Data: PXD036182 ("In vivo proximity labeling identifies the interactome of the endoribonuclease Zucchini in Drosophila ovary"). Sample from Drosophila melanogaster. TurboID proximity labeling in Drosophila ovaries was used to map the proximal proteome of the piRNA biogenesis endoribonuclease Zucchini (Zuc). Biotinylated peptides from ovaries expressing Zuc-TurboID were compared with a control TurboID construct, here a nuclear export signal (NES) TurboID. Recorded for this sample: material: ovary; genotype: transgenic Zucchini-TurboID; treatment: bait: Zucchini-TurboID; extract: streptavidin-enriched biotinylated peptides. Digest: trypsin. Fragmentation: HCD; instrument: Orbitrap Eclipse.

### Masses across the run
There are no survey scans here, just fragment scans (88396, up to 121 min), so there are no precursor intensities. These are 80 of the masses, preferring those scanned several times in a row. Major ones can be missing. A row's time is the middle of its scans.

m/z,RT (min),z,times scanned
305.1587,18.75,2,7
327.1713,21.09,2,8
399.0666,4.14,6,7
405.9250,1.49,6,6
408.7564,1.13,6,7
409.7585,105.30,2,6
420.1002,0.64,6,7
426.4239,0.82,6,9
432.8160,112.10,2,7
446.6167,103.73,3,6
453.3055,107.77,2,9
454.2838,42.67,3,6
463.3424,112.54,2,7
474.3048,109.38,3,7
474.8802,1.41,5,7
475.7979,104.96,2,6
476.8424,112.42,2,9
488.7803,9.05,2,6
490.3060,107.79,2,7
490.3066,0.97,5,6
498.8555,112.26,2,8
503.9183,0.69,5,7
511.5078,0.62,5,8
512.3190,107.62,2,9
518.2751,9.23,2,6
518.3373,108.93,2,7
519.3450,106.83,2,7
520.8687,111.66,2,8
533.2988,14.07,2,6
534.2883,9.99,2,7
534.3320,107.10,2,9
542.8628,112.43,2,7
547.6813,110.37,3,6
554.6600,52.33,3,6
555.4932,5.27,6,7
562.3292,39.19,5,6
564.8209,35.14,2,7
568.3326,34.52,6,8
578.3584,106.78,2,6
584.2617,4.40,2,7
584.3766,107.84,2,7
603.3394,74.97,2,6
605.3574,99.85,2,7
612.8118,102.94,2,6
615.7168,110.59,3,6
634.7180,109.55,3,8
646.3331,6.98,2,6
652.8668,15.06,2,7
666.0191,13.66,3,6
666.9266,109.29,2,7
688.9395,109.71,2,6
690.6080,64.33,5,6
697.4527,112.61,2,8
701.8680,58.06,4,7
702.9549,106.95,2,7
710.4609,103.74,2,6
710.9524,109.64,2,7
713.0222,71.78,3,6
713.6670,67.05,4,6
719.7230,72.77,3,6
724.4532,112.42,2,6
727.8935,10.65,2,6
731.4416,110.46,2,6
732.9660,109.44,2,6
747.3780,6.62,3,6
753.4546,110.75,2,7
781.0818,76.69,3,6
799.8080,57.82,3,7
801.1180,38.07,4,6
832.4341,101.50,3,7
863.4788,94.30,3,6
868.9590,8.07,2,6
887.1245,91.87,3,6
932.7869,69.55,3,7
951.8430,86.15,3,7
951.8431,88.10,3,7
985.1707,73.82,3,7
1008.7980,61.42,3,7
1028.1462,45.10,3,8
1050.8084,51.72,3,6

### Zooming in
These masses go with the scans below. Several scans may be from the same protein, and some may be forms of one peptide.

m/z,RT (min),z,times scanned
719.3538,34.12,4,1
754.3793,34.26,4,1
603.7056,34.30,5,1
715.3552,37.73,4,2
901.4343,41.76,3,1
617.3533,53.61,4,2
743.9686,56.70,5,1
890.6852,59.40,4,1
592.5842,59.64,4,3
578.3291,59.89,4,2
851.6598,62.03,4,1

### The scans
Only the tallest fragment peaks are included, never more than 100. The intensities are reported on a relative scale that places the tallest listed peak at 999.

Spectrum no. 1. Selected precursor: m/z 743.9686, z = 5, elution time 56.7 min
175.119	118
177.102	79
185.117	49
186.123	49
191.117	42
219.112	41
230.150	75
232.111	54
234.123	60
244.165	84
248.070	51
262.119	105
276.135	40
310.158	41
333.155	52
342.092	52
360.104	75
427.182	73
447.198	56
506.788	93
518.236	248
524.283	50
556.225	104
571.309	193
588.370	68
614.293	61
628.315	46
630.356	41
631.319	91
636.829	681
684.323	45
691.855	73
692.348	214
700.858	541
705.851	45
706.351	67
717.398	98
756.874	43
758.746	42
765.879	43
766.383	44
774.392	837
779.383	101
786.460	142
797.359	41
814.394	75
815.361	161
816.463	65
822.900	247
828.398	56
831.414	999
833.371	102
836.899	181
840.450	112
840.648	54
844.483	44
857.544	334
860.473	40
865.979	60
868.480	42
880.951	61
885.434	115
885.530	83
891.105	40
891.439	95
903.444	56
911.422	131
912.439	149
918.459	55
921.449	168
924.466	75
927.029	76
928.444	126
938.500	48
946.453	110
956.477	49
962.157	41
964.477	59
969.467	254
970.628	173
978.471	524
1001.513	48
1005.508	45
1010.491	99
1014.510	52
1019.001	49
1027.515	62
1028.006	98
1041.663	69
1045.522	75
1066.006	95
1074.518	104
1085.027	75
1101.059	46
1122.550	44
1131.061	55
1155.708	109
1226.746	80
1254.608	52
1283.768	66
Call: EDDITKMLVATTHLGSENVNFQMEQYVYKRR
Match probability: 99%
Next best: none in contention
Protein: Small ribosomal subunit protein uS2 (sta, P38979)
Explained peaks:
175.119	y1+
506.788	y7++
571.309	y8++
636.829	y9++
700.858	y10++
774.392	y11++
831.414	y12++
880.951	y13++
1074.518	y17++
1131.061	y18++
891.105	y22+++
1005.508	y25+++
360.104	b3+
833.371	b7+
946.453	b8+
1045.522	b9+
921.449	b17++
978.471	b18++
1028.006	b19++
1085.027	b20++
628.315	y9-NH3++
691.855	y10-H2O++
692.348	y10-NH3++
765.879	y11-NH3++
822.900	y12-NH3++
1066.006	y17-NH3++
1122.550	y18-NH3++
342.092	b3-H2O+
556.225	b5-H2O+
684.323	b6-H2O+
815.361	b7-H2O+
928.444	b8-H2O+
1027.515	b9-H2O+
912.439	b17-H2O++
969.467	b18-H2O++
1019.001	b19-H2O++
918.459	a8+
230.150	internal TK
234.123	internal NF-CO
262.119	internal NF
276.135	internal FQ
766.383	y11-NH3++ isotope
891.439	y22+++ isotope

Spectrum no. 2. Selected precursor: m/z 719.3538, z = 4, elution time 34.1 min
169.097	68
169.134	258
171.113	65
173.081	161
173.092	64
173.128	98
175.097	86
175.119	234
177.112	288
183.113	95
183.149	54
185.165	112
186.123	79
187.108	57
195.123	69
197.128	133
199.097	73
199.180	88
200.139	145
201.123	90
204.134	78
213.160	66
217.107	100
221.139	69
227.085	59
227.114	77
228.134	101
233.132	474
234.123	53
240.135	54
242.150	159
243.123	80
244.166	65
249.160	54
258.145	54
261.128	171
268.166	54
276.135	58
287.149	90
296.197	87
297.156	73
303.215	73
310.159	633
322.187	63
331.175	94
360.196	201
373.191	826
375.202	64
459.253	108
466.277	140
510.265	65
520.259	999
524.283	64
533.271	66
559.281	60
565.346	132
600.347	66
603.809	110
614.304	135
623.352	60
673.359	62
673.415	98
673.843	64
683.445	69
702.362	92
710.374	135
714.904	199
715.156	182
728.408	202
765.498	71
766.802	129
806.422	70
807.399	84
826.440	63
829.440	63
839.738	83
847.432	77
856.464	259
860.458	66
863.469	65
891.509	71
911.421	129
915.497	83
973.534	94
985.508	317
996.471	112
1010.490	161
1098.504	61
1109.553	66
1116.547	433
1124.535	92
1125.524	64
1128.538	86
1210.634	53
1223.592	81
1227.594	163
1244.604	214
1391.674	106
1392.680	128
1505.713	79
Call: M(ox)LVATTHLGSENVNFQMEQYVYKR
Match probability: 99%
Next best: none in contention
Protein: Small ribosomal subunit protein uS2 (sta, P38979)
Explained peaks:
175.119	y1+
303.215	y2+
466.277	y3+
565.346	y4+
728.408	y5+
856.464	y6+
985.508	y7+
1116.547	y8+
1244.604	y9+
1391.674	y10+
1505.713	y11+
996.471	y16++
261.128	b2+
360.196	b3+
1227.594	y9-NH3+
614.304	y9-NH3++
197.128	b2-CH4SO+
296.197	b3-CH4SO+
233.132	a2+
240.135	internal LGS-H2O
258.145	internal LGS
1392.680	y10+ isotope

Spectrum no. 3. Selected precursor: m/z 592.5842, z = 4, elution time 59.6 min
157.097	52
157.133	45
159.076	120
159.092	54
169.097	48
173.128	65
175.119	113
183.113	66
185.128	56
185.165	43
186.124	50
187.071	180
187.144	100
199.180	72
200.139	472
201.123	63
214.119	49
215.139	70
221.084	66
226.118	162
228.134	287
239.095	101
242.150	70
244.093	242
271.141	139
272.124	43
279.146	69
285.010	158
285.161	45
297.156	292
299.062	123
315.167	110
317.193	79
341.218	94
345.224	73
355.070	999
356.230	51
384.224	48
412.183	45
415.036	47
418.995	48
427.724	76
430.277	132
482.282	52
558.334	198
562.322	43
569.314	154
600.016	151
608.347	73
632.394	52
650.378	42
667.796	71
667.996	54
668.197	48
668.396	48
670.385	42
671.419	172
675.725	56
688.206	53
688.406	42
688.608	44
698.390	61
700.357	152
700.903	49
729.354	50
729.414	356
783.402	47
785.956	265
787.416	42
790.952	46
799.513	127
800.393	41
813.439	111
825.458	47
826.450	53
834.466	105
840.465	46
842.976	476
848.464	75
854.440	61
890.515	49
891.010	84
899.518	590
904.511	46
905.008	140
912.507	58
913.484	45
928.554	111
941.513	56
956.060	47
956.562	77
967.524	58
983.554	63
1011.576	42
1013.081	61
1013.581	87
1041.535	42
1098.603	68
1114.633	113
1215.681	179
Call: ADGVNILNLGK(cam)TWEKLQLAAR
Match probability: 90%
Next best: none in contention
Protein: Small ribosomal subunit protein uS2 (sta, P38979)
Explained peaks:
175.119	y1+
317.193	y3+
430.277	y4+
558.334	y5+
671.419	y6+
799.513	y7+
928.554	y8+
1114.633	y9+
1215.681	y10+
608.347	y10++
700.903	y11++
729.414	y12++
785.956	y13++
842.976	y14++
562.322	y14+++
899.518	y15++
600.016	y15+++
956.060	y16++
1013.081	y17++
675.725	y17+++
187.071	b2+
244.093	b3+
967.524	b10+
834.466	y14-NH3++
890.515	y15-H2O++
891.010	y15-NH3++
159.076	a2+
271.141	internal GVN
272.124	internal DGV
341.218	internal NIL
356.230	internal LGK(cam)
384.224	internal GVNI
159.092	imm W
956.562	y16++ isotope
1013.581	y17++ isotope

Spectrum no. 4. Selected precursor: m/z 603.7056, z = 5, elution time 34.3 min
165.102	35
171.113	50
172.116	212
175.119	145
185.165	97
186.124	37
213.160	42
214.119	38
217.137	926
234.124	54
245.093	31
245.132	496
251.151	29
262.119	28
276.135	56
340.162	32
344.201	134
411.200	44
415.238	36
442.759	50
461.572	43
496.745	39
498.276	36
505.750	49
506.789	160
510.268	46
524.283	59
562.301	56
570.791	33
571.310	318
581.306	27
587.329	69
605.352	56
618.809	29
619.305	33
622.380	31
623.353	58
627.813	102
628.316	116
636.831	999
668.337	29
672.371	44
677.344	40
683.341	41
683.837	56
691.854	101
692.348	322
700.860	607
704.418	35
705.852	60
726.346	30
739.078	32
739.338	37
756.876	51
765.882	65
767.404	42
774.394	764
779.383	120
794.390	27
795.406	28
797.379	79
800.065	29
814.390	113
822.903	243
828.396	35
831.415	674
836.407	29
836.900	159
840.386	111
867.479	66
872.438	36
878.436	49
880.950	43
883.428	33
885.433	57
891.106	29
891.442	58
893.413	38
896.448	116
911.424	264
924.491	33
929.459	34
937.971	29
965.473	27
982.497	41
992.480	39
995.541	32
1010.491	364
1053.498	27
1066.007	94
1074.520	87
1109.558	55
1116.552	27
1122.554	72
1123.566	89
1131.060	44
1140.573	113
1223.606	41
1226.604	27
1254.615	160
Against scan 1, this peptide measures about 701.32 Da lighter. The peaks in common include that scan's y9++, y10++, y11++, y12++, y13++, y17++, y18++ and y22+++. Moved by the same mass, divided by the ion's charge: scan 1's b8+ to 245.132 (b2+ here), b9+ to 344.201 (b3+ here), b17++ to 570.791 (b11++ here), b18++ to 627.813 (b12++ here), b19++ to 677.344 (b13++ here).
Call: MLVATTHLGSENVNFQMEQYVYKRR
Match probability: 99%
Next best: none in contention
Protein: Small ribosomal subunit protein uS2 (sta, P38979)
Explained peaks:
175.119	y1+
622.380	y4+
442.759	y6++
506.789	y7++
571.310	y8++
636.831	y9++
700.860	y10++
774.394	y11++
831.415	y12++
880.950	y13++
937.971	y14++
1074.520	y17++
1131.060	y18++
800.065	y19+++
891.106	y22+++
245.132	b2+
344.201	b3+
415.238	b4+
867.479	b8+
924.491	b9+
1140.573	b11+
570.791	b11++
1254.615	b12+
627.813	b12++
677.344	b13++
1066.007	b19++
605.352	y4-NH3+
704.418	y5-NH3+
995.541	y7-NH3+
562.301	y8-H2O++
628.316	y9-NH3++
691.854	y10-H2O++
692.348	y10-NH3++
765.882	y11-NH3++
822.903	y12-NH3++
872.438	y13-NH3++
929.459	y14-NH3++
498.276	b5-H2O+
1122.554	b11-H2O+
618.809	b12-H2O++
619.305	b12-NH3++
668.337	b13-H2O++
217.137	a2+
171.113	internal VA
185.165	internal LV-CO
186.124	internal NV-CO
213.160	internal LV
214.119	internal NV
234.124	internal NF-CO
251.151	internal HL
262.119	internal NF
276.135	internal FQ
340.162	internal TTH
411.200	internal ATTH
891.442	y22+++ isotope
1123.566	b11-H2O+ isotope

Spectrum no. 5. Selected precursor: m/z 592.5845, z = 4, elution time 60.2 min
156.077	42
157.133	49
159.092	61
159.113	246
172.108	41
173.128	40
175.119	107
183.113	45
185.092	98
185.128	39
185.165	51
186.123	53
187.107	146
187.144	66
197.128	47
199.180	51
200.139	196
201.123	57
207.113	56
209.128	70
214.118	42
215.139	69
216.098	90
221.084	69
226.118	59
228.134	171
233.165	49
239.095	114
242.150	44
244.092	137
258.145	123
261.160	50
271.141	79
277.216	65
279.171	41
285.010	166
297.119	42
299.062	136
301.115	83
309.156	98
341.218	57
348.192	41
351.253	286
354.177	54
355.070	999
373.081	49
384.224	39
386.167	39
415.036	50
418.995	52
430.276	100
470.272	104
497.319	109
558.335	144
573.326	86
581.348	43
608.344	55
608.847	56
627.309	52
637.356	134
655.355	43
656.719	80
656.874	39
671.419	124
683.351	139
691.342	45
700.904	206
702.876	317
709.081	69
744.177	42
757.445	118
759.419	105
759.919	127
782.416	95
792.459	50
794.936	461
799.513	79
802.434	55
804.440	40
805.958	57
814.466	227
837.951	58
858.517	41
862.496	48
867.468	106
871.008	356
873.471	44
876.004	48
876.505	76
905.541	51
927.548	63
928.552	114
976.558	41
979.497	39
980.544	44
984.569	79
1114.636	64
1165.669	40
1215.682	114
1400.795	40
The same precursor as scan 3. A modification may sit on another residue here, which would move the fragments between the two sites. Shared peaks include that scan's y4+, y5+, y6+, y7+, y8+, y9+, y10+ and y10++.
Call: (cam)-ADGVNILNLGKTWEKLQLAAR
Match probability: 55%
Next best: AD(cam)GVNILNLGKTWEKLQLAAR - 10%
The peaks do not settle the modification site.
Protein: Small ribosomal subunit protein uS2 (sta, P38979), if the peptide is right
Explained peaks (first sequence):
175.119	y1+
430.276	y4+
558.335	y5+
671.419	y6+
799.513	y7+
928.552	y8+
1114.636	y9+
1215.682	y10+
608.344	y10++
1400.795	y12+
700.904	y12++
757.445	y13++
814.466	y14++
871.008	y15++
927.548	y16++
984.569	y17++
656.719	y17+++
244.092	b2+
301.115	b3+
627.309	b6+
805.958	y14-NH3++
862.496	y15-NH3++
216.098	a2+
271.141	internal GVN
341.218	internal NIL
384.224	internal GVNI
386.167	internal DGVN
159.092	imm W
608.847	y10++ isotope

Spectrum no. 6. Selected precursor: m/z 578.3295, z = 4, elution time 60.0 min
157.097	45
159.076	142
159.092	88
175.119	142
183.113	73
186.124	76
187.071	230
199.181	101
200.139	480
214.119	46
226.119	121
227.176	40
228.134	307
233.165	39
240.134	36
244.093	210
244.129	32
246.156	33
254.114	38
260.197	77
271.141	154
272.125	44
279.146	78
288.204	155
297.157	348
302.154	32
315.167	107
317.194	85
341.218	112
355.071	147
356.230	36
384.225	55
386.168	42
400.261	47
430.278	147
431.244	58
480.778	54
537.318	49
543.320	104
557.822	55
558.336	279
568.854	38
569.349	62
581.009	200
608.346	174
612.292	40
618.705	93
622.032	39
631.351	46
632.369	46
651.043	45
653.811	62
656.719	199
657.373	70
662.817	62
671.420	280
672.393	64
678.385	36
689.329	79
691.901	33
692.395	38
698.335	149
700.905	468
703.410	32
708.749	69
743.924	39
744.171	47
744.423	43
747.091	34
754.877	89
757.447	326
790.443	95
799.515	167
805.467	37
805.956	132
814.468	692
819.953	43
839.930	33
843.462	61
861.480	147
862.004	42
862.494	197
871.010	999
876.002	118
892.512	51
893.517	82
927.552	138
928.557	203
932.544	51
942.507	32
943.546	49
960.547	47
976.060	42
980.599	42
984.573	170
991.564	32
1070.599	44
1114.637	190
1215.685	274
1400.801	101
Compared with scan 3, this peptide measures about 57.02 Da lighter. Recurring here: that scan's y4+, y5+, y6+, y7+, y8+, y9+, y10+ and y10++. Shifted by that mass, divided by the ion's charge: that scan's y11++ to 672.393, y12++ to 700.905, y13++ to 757.447, y14++ to 814.468, y14+++ to 543.320.
Call: ADGVNILNLGKTWEKLQLAAR
Match probability: 99%
Next best: none in contention
Protein: Small ribosomal subunit protein uS2 (sta, P38979)
Explained peaks:
175.119	y1+
246.156	y2+
317.194	y3+
430.278	y4+
558.336	y5+
671.420	y6+
799.515	y7+
400.261	y7++
928.557	y8+
1114.637	y9+
557.822	y9++
1215.685	y10+
608.346	y10++
672.393	y11++
1400.801	y12+
700.905	y12++
757.447	y13++
814.468	y14++
543.320	y14+++
871.010	y15++
581.009	y15+++
927.552	y16++
618.705	y16+++
984.573	y17++
656.719	y17+++
708.749	y19+++
747.091	y20+++
187.071	b2+
244.093	b3+
691.901	y12-H2O++
692.395	y12-NH3++
805.467	y14-H2O++
805.956	y14-NH3++
862.004	y15-H2O++
862.494	y15-NH3++
976.060	y17-NH3++
159.076	a2+
157.097	internal GV
186.124	internal GK
199.181	internal IL-CO
200.139	internal NI-CO
214.119	internal VN
227.176	internal IL
228.134	internal NI
271.141	internal GVN
272.125	internal DGV
341.218	internal NIL
384.225	internal GVNI
386.168	internal DGVN
159.092	imm W
Looks chimeric with: AGNETVRETHQTALIGMLVASATKDLR (5+), giving y2+ 288.204, y5+ 632.369, y6+ 703.410, y7+ 790.443, y8+ 861.480, y9+ 960.547

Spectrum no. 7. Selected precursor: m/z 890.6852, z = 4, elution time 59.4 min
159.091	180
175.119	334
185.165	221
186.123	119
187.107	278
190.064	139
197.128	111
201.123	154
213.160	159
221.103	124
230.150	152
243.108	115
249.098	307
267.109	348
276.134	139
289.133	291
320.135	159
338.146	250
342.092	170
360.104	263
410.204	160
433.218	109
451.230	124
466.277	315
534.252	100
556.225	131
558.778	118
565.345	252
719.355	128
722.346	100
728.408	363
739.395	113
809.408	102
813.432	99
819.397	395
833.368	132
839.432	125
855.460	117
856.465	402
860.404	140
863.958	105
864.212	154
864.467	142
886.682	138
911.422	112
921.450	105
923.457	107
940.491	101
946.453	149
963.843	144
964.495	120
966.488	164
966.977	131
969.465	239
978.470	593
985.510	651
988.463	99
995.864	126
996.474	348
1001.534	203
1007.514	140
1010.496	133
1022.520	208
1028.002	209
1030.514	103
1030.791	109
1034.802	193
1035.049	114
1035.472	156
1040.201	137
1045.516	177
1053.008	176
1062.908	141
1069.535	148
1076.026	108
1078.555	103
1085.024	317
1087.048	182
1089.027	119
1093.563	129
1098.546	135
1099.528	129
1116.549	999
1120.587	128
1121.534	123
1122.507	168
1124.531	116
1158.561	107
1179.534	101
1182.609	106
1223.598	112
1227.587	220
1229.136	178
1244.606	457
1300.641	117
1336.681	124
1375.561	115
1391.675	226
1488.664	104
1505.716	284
Compared with scan 1, this peptide measures about 156.09 Da lighter. Shared peaks include scan 1's b7+, b8+, b9+, b17++, b18++, b19++, b20++ and y1+. Shifted by that mass, divided by the ion's charge: scan 1's y17++ to 996.474 (y16++ here), y18++ to 1053.008 (y17++ here).
Call: EDDITKMLVATTHLGSENVNFQMEQYVYKR
Match probability: 99%
Next best: none in contention
Protein: Small ribosomal subunit protein uS2 (sta, P38979)
Explained peaks:
175.119	y1+
466.277	y3+
565.345	y4+
728.408	y5+
856.465	y6+
985.510	y7+
1244.606	y9+
1391.675	y10+
1505.716	y11+
996.474	y16++
1053.008	y17++
1121.534	y18++
360.104	b3+
833.368	b7+
946.453	b8+
1045.516	b9+
1116.549	b10+
558.778	b10++
921.450	b17++
978.470	b18++
1028.002	b19++
1085.024	b20++
1158.561	b21++
839.432	y6-NH3+
1227.587	y9-NH3+
342.092	b3-H2O+
556.225	b5-H2O+
1098.546	b10-H2O+
1099.528	b10-NH3+
1300.641	b12-H2O+
719.355	b13-H2O++
969.465	b18-H2O++
1076.026	b20-H2O++
185.165	internal LV-CO
213.160	internal LV
230.150	internal TK
276.134	internal FQ

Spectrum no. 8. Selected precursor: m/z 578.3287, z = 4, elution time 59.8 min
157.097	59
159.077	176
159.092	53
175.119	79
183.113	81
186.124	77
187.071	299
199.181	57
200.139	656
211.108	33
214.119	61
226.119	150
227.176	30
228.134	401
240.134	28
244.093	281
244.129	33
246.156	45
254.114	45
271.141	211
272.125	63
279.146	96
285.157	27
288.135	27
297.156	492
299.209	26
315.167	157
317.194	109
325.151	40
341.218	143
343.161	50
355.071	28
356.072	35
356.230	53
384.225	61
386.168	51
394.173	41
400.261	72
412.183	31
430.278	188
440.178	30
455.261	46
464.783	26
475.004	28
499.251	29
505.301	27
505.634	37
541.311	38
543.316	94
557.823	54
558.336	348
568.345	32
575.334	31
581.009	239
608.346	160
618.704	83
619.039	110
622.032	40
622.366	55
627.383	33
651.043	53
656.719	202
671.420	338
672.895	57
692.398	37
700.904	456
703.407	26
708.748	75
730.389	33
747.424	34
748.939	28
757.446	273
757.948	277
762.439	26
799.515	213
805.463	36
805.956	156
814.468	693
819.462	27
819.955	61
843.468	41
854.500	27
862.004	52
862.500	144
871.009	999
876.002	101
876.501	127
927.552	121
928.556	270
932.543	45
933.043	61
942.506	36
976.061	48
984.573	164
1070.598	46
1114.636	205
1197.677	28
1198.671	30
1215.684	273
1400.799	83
Same precursor as scan 6 and at about the same time. The peaks in common include that scan's y14+++, y15++, y15+++, y16++, y16+++, y17++, y17+++ and y19+++.
Call: ADGVNILNLGKTWEKLQLAAR
Match probability: 99%
Next best: none in contention
Protein: Small ribosomal subunit protein uS2 (sta, P38979)
Explained peaks:
175.119	y1+
246.156	y2+
317.194	y3+
430.278	y4+
558.336	y5+
671.420	y6+
799.515	y7+
400.261	y7++
928.556	y8+
464.783	y8++
1114.636	y9+
557.823	y9++
1215.684	y10+
608.346	y10++
1400.799	y12+
700.904	y12++
757.446	y13++
505.301	y13+++
814.468	y14++
543.316	y14+++
871.009	y15++
581.009	y15+++
927.552	y16++
618.704	y16+++
984.573	y17++
656.719	y17+++
708.748	y19+++
187.071	b2+
244.093	b3+
343.161	b4+
541.311	y5-NH3+
1197.677	y10-H2O+
692.398	y12-NH3++
748.939	y13-NH3++
805.463	y14-H2O++
805.956	y14-NH3++
862.004	y15-H2O++
862.500	y15-NH3++
976.061	y17-NH3++
325.151	b4-H2O+
440.178	b5-NH3+
159.077	a2+
315.167	a4+
157.097	internal GV
186.124	internal GK
199.181	internal IL-CO
200.139	internal NI-CO
214.119	internal VN
227.176	internal IL
228.134	internal NI
271.141	internal GVN
272.125	internal DGV
285.157	internal NLG
288.135	internal TW
299.209	internal LGK
341.218	internal NIL
384.225	internal GVNI
386.168	internal DGVN
455.261	internal NILN
159.092	imm W
505.634	y13+++ isotope
619.039	y16+++ isotope
757.948	y13++ isotope
1198.671	y10-H2O+ isotope

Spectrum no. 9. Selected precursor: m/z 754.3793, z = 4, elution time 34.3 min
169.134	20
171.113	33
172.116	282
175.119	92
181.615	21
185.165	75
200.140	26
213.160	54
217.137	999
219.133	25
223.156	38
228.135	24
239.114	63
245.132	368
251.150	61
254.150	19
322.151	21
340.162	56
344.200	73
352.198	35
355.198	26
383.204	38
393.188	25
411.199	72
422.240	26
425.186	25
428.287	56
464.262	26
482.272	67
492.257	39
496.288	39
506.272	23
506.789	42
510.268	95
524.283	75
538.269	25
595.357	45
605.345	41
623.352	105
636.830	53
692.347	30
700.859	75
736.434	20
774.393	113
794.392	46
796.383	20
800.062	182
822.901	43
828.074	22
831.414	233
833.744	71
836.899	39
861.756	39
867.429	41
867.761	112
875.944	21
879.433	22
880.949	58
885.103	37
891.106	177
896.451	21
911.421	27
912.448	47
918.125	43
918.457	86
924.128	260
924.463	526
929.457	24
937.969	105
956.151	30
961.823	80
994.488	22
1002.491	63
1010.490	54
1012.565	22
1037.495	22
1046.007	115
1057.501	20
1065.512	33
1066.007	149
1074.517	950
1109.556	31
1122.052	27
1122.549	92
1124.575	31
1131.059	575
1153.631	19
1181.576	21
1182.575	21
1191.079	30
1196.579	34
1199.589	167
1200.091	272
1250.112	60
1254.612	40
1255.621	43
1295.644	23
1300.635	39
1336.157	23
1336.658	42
Same neutral mass as scan 4, at another charge and at about the same time. Shared peaks include that scan's y11++, y12++, y13++, y14++, y17++, y18++, y19+++ and y22+++.
Call: MLVATTHLGSENVNFQMEQYVYKRR
Match probability: 99%
Next best: none in contention
Protein: Small ribosomal subunit protein uS2 (sta, P38979)
Explained peaks:
175.119	y1+
1012.565	y7+
506.789	y7++
636.830	y9++
700.859	y10++
774.393	y11++
831.414	y12++
880.949	y13++
937.969	y14++
1002.491	y15++
1046.007	y16++
1074.517	y17++
1131.059	y18++
1199.589	y19++
800.062	y19+++
1250.112	y20++
833.744	y20+++
1300.635	y21++
867.429	y21+++
1336.157	y22++
891.106	y22+++
924.128	y23+++
961.823	y24+++
245.132	b2+
344.200	b3+
506.272	b10++
1254.612	b12+
1066.007	b19++
1124.575	y8-NH3+
1255.621	y9-NH3+
692.347	y10-NH3++
822.901	y12-NH3++
929.457	y14-NH3++
1037.495	y16-NH3++
1065.512	y17-H2O++
1122.052	y18-H2O++
1191.079	y19-NH3++
1336.658	b13-NH3+
217.137	a2+
171.113	internal VA
185.165	internal LV-CO
213.160	internal LV
223.156	internal HL-CO
239.114	internal TH
251.150	internal HL
322.151	internal TTH-H2O
340.162	internal TTH
352.198	internal THL
411.199	internal ATTH
867.761	y21+++ isotope
924.463	y23+++ isotope
1200.091	y19++ isotope

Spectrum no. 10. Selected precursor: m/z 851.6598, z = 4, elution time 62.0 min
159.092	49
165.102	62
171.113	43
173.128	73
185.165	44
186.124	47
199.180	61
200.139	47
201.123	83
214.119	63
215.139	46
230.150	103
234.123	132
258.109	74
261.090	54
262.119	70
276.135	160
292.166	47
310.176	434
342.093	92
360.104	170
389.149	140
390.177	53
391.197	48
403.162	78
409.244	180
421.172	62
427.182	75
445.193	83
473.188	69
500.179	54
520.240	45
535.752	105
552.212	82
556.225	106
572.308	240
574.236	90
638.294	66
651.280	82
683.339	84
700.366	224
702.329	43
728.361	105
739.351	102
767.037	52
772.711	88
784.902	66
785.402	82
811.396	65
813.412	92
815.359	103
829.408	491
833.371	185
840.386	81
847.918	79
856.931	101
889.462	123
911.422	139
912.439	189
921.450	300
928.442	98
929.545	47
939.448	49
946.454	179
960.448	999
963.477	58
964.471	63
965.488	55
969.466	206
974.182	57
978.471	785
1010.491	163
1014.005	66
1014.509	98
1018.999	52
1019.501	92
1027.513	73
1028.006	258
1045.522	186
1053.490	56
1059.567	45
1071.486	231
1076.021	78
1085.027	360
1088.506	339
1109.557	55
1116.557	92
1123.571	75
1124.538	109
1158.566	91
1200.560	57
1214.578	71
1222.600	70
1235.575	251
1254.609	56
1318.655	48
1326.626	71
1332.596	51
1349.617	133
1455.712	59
Relative to scan 7, this peptide measures about 156.10 Da lighter. The peaks in common include scan 7's b8+, b9+, b10+, b17++, b18++, b19++, b20++ and b21++. Moved by the same mass: that scan's y3+ to 310.176 (y2+ here), y4+ to 409.244 (y3+ here), y5+ to 572.308 (y4+ here), y6+ to 700.366 (y5+ here), y7+ to 829.408 (y6+ here).
Call: EDDITKMLVATTHLGSENVNFQMEQYVYK
Match probability: 99%
Next best: none in contention
Protein: Small ribosomal subunit protein uS2 (sta, P38979)
Explained peaks:
310.176	y2+
409.244	y3+
572.308	y4+
700.366	y5+
829.408	y6+
960.448	y7+
1088.506	y8+
1235.575	y9+
1349.617	y10+
360.104	b3+
473.188	b4+
574.236	b5+
702.329	b6+
833.371	b7+
946.454	b8+
1045.522	b9+
1116.557	b10+
1318.655	b12+
1455.712	b13+
728.361	b13++
784.902	b14++
813.412	b15++
856.931	b16++
921.450	b17++
978.471	b18++
1028.006	b19++
1085.027	b20++
1158.566	b21++
772.711	b21+++
1222.600	b22++
292.166	y2-H2O+
683.339	y5-NH3+
811.396	y6-H2O+
1071.486	y8-NH3+
535.752	y8-H2O++
1332.596	y10-NH3+
342.093	b3-H2O+
556.225	b5-H2O+
815.359	b7-H2O+
928.442	b8-H2O+
1027.513	b9-H2O+
847.918	b16-H2O++
912.439	b17-H2O++
969.466	b18-H2O++
1018.999	b19-H2O++
1019.501	b19-NH3++
1076.021	b20-H2O++
445.193	a4+
171.113	internal VA
186.124	internal NV-CO
214.119	internal NV
215.139	internal IT
230.150	internal TK
234.123	internal NF-CO
258.109	internal EQ
261.090	internal ME
262.119	internal NF
276.135	internal FQ
389.149	internal QME
390.177	internal NFQ
391.197	internal QYV
403.162	internal EQY-H2O
421.172	internal EQY
520.240	internal EQYV
552.212	internal MEQY
785.402	b14++ isotope

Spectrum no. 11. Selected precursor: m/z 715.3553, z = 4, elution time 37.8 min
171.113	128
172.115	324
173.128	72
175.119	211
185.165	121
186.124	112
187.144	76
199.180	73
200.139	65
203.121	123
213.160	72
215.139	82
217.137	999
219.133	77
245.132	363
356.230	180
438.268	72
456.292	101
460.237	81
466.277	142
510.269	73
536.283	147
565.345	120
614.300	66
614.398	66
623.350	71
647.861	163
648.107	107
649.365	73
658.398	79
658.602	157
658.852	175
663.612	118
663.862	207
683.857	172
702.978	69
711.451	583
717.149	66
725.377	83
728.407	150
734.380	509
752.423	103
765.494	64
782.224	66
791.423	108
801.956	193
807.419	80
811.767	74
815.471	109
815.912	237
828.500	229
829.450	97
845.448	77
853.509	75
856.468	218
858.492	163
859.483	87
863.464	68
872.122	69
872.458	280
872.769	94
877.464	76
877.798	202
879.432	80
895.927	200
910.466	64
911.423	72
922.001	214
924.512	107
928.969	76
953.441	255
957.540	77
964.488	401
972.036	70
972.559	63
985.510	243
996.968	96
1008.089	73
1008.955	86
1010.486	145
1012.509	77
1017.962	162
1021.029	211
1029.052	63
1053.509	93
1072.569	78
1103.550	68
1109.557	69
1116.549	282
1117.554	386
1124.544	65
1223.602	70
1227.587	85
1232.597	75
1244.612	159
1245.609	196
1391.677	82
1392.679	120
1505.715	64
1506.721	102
Against scan 2, this peptide measures about 15.99 Da lighter. The peaks in common include scan 2's y4+, y5+, y6+, y7+, y8+, y9+, y10+ and y11+. Shifted by that mass: that scan's b2+ to 245.132.
Call: MLVATTHLGSENVNFQMEQYVYKR
Match probability: 99%
Next best: none in contention
Protein: Small ribosomal subunit protein uS2 (sta, P38979)
Explained peaks:
175.119	y1+
466.277	y3+
565.345	y4+
728.407	y5+
856.468	y6+
985.510	y7+
1116.549	y8+
1244.612	y9+
1391.677	y10+
1505.715	y11+
245.132	b2+
1227.587	y9-NH3+
614.300	y9-NH3++
217.137	a2+
1117.554	y8+ isotope
1245.609	y9+ isotope
1392.679	y10+ isotope
1506.721	y11+ isotope

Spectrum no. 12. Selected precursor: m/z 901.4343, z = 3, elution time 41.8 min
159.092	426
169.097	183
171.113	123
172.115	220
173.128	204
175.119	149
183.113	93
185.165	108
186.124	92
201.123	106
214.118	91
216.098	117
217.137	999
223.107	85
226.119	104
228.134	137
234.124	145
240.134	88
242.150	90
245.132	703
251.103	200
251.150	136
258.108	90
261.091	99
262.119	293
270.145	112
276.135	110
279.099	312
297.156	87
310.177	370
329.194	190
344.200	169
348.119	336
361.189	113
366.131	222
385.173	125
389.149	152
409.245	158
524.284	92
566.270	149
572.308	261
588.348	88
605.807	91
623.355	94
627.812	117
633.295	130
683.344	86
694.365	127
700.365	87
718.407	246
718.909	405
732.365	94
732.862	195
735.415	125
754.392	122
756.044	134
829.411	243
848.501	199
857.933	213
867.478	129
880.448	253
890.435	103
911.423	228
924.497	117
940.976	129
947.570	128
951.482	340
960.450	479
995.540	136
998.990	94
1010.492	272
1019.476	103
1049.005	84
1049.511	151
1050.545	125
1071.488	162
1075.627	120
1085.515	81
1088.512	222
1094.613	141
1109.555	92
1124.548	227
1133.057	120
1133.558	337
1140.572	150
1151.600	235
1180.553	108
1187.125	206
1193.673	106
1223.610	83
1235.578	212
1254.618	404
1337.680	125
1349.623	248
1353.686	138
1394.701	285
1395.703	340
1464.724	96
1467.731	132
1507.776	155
Compared with scan 11, this peptide measures about 156.11 Da lighter. Shared peaks include that scan's b2+. Shifted by that mass: scan 11's y4+ to 409.245 (y3+ here), y5+ to 572.308 (y4+ here), y6+ to 700.365 (y5+ here), y7+ to 829.411 (y6+ here), y8+ to 960.450 (y7+ here).
Call: MLVATTHLGSENVNFQMEQYVYK
Match probability: 99%
Next best: none in contention
Protein: Small ribosomal subunit protein uS2 (sta, P38979)
Explained peaks:
310.177	y2+
409.245	y3+
572.308	y4+
700.365	y5+
829.411	y6+
960.450	y7+
1088.512	y8+
1235.578	y9+
1349.623	y10+
245.132	b2+
344.200	b3+
754.392	b7+
867.478	b8+
924.497	b9+
1140.572	b11+
1254.618	b12+
627.812	b12++
1353.686	b13+
1467.731	b14+
683.344	y5-NH3+
1071.488	y8-NH3+
217.137	a2+
361.189	internal VNF
389.149	internal QME
Looks chimeric with: YDSAPATDGSGTALGWTVAWKNNYR (3+), giving y1+ 175.119, b2+ 279.099, b3+ 366.131, y4+ 566.270, y5+ 694.365, y6+ 880.448, y7+ 951.482, y8+ 1050.545, y9+ 1151.600, y10+ 1337.680, y11+ 1394.701, y12+ 1507.776

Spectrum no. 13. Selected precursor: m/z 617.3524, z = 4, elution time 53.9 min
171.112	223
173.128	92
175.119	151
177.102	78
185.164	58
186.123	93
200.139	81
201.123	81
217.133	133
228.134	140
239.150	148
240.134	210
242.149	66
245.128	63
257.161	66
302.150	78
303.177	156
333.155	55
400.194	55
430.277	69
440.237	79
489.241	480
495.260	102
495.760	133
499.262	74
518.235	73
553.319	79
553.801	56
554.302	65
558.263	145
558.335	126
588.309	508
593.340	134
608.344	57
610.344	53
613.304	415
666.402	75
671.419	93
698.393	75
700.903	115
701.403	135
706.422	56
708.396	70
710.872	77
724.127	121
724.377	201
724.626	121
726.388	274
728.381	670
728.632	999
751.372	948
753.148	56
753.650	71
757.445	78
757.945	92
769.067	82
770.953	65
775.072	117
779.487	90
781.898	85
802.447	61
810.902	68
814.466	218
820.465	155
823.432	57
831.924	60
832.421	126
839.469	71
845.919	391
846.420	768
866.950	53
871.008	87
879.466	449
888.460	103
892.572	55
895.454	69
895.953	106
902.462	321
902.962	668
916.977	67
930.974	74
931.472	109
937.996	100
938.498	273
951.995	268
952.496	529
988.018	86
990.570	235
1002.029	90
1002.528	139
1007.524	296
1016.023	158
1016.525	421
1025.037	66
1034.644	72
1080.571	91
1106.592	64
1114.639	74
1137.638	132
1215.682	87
Against scan 3, this peptide measures about 99.07 Da heavier. Recurring here: that scan's y1+, y4+, y5+, y6+, y9+, y10+ and y10++.
Call: RADGVNILNLGKTWEKLQLAAR
Match probability: 90%
Next best: none in contention
Protein: Small ribosomal subunit protein uS2 (sta, P38979)
Explained peaks:
175.119	y1+
430.277	y4+
558.335	y5+
671.419	y6+
1114.639	y9+
1215.682	y10+
608.344	y10++
700.903	y12++
757.445	y13++
814.466	y14++
871.008	y15++
400.194	b4+
499.262	b5+
613.304	b6+
726.388	b7+
839.469	b8+
1106.592	b11-NH3+
553.801	b11-NH3++
1137.638	b21-H2O++
698.393	a7+
554.302	b11-NH3++ isotope
701.403	y12++ isotope
757.945	y13++ isotope
Looks chimeric with: AVANRTDAC(cam)FIRVIGSELVQKYVGEGAR (5+), giving b2+ 171.112, b3+ 242.149, y3+ 303.177, y5+ 489.241, y6+ 588.309, y7+ 751.372, y8+ 879.466, y9+ 1007.524

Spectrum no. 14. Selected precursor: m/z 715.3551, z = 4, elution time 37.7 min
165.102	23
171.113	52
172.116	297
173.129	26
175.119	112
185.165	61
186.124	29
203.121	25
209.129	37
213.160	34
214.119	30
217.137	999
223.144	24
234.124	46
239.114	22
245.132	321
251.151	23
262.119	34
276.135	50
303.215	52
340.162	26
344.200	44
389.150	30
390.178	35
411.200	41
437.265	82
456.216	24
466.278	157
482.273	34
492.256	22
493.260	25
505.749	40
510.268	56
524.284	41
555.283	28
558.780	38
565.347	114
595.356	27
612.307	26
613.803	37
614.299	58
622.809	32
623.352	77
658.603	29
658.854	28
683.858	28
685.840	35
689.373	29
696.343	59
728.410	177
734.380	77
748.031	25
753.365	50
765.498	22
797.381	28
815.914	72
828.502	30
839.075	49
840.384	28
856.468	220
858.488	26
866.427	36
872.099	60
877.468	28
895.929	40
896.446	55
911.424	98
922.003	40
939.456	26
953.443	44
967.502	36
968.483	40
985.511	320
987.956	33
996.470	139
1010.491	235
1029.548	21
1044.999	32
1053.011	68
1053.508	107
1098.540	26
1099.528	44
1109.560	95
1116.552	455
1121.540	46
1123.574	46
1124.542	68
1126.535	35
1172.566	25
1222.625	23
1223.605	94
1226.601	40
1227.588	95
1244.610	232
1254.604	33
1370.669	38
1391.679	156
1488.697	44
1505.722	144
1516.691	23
Same precursor as scan 11 and at about the same time. Shared peaks include that scan's y4+, y5+, y6+, y7+, y8+, y9+, y10+ and y11+.
Call: MLVATTHLGSENVNFQMEQYVYKR
Match probability: 99%
Next best: none in contention
Protein: Small ribosomal subunit protein uS2 (sta, P38979)
Explained peaks:
175.119	y1+
303.215	y2+
466.278	y3+
565.347	y4+
728.410	y5+
856.468	y6+
985.511	y7+
493.260	y7++
1116.552	y8+
558.780	y8++
1244.610	y9+
622.809	y9++
1391.679	y10+
696.343	y10++
1505.722	y11+
753.365	y11++
996.470	y16++
1053.011	y17++
1121.540	y18++
748.031	y18+++
839.075	y21+++
872.099	y22+++
245.132	b2+
344.200	b3+
967.502	y7-H2O+
968.483	y7-NH3+
1098.540	y8-H2O+
1099.528	y8-NH3+
1226.601	y9-H2O+
1227.588	y9-NH3+
613.803	y9-H2O++
614.299	y9-NH3++
1488.697	y11-NH3+
987.956	y16-NH3++
217.137	a2+
171.113	internal VA
185.165	internal LV-CO
186.124	internal NV-CO
213.160	internal LV
214.119	internal NV
234.124	internal NF-CO
239.114	internal TH
251.151	internal HL
262.119	internal NF
276.135	internal FQ
340.162	internal TTH
389.150	internal QME
390.178	internal NFQ
411.200	internal ATTH
1053.508	y17++ isotope

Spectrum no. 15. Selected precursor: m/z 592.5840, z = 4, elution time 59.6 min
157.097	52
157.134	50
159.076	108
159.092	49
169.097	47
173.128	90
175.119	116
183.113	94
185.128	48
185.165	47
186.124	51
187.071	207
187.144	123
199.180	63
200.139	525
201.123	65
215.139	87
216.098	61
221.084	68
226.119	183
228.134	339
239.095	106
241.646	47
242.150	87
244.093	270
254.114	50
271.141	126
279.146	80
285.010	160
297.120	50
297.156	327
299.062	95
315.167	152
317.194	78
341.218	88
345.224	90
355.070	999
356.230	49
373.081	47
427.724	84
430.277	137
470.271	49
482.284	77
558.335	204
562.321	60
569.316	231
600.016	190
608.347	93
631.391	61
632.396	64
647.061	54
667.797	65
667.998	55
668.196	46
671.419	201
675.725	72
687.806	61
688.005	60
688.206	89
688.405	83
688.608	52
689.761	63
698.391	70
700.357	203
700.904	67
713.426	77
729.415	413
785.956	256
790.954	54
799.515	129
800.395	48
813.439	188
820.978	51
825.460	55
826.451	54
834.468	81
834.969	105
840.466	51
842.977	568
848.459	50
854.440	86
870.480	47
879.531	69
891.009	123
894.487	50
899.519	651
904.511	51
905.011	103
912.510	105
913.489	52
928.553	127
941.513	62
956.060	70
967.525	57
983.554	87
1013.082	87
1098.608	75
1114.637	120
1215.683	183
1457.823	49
The same precursor as scan 3 and at about the same time. The peaks in common include scan 3's y13++, y14++, y14+++, y15++, y15+++, y16++, y17++ and y17+++.
Call: ADGVNILNLGK(cam)TWEKLQLAAR
Match probability: 90%
Next best: none in contention
Protein: Small ribosomal subunit protein uS2 (sta, P38979)
Explained peaks:
175.119	y1+
317.194	y3+
430.277	y4+
558.335	y5+
671.419	y6+
799.515	y7+
928.553	y8+
1114.637	y9+
1215.683	y10+
608.347	y10++
700.904	y11++
1457.823	y12+
729.415	y12++
785.956	y13++
842.977	y14++
562.321	y14+++
899.519	y15++
600.016	y15+++
956.060	y16++
1013.082	y17++
675.725	y17+++
187.071	b2+
244.093	b3+
967.525	b10+
834.468	y14-NH3++
891.009	y15-NH3++
159.076	a2+
216.098	a3+
271.141	internal GVN
341.218	internal NIL
356.230	internal LGK(cam)
470.271	internal NLGK(cam)
159.092	imm W
834.969	y14-NH3++ isotope

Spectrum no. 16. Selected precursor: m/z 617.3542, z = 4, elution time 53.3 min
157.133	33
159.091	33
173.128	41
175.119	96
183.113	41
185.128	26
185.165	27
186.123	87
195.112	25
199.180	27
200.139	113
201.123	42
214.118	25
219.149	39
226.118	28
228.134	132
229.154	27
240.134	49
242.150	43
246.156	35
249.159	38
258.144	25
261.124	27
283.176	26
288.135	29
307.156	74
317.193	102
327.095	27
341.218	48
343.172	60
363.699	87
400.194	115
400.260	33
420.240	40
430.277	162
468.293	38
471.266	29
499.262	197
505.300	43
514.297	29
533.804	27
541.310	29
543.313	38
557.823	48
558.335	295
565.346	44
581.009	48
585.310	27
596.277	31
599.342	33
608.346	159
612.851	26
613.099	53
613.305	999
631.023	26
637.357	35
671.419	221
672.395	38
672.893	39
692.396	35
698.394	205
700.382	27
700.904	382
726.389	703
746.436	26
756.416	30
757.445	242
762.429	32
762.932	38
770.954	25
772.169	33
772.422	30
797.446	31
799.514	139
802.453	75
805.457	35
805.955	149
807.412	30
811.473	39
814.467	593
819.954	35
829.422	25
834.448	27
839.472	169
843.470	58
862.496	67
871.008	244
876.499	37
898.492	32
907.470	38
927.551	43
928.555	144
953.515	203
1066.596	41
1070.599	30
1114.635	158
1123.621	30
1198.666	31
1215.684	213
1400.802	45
Same precursor as scan 13. Shared peaks include that scan's y6+, y9+, y10+, y10++, y12++, y13++, y14++ and y15++.
Call: RADGVNILNLGKTWEKLQLAAR
Match probability: 99%
Next best: none in contention
Protein: Small ribosomal subunit protein uS2 (sta, P38979)
Explained peaks:
175.119	y1+
246.156	y2+
317.193	y3+
430.277	y4+
558.335	y5+
671.419	y6+
799.514	y7+
400.260	y7++
928.555	y8+
1114.635	y9+
557.823	y9++
1215.684	y10+
608.346	y10++
672.395	y11++
1400.802	y12+
700.904	y12++
757.445	y13++
505.300	y13+++
814.467	y14++
543.313	y14+++
871.008	y15++
581.009	y15+++
927.551	y16++
343.172	b3+
400.194	b4+
499.262	b5+
613.305	b6+
307.156	b6++
726.389	b7+
363.699	b7++
839.472	b8+
420.240	b8++
953.515	b9+
1066.596	b10+
533.804	b10++
1123.621	b11+
834.448	b15++
898.492	b16++
541.310	y5-NH3+
1198.666	y10-NH3+
692.396	y12-NH3++
805.457	y14-H2O++
805.955	y14-NH3++
862.496	y15-NH3++
596.277	b6-NH3+
471.266	a5+
585.310	a6+
698.394	a7+
811.473	a8+
612.851	precursor-H2O++++
613.099	precursor-NH3++++
157.133	internal LA-CO
185.128	internal LA
186.123	internal GK
200.139	internal NI-CO
214.118	internal VN
228.134	internal NI
240.134	internal EK-H2O
242.150	internal LQ
258.144	internal EK
288.135	internal TW
341.218	internal NIL
159.091	imm W
672.893	y11++ isotope

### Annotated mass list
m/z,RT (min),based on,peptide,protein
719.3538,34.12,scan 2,M(ox)LVATTHLGSENVNFQMEQYVYKR,sta
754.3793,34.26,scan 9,MLVATTHLGSENVNFQMEQYVYKRR,sta
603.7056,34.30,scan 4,MLVATTHLGSENVNFQMEQYVYKRR,sta
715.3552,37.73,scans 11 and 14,MLVATTHLGSENVNFQMEQYVYKR,sta
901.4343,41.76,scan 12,MLVATTHLGSENVNFQMEQYVYK,sta
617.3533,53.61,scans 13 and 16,RADGVNILNLGKTWEKLQLAAR,sta
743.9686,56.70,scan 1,EDDITKMLVATTHLGSENVNFQMEQYVYKRR,sta
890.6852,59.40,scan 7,EDDITKMLVATTHLGSENVNFQMEQYVYKR,sta
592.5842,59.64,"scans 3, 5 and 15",ADGVNILNLGK(cam)TWEKLQLAAR,sta
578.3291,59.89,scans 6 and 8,ADGVNILNLGKTWEKLQLAAR,sta
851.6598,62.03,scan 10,EDDITKMLVATTHLGSENVNFQMEQYVYK,sta

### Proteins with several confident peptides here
- Scans 1, 2, 3, 4, 6, 7, 8, 9, 10, 11, 12, 13, 14, 15 and 16: 8 peptides of Small ribosomal subunit protein uS2 (sta, P38979). These scans cover residues 12-63 of its 270 residues. Scan 5 may belong here too.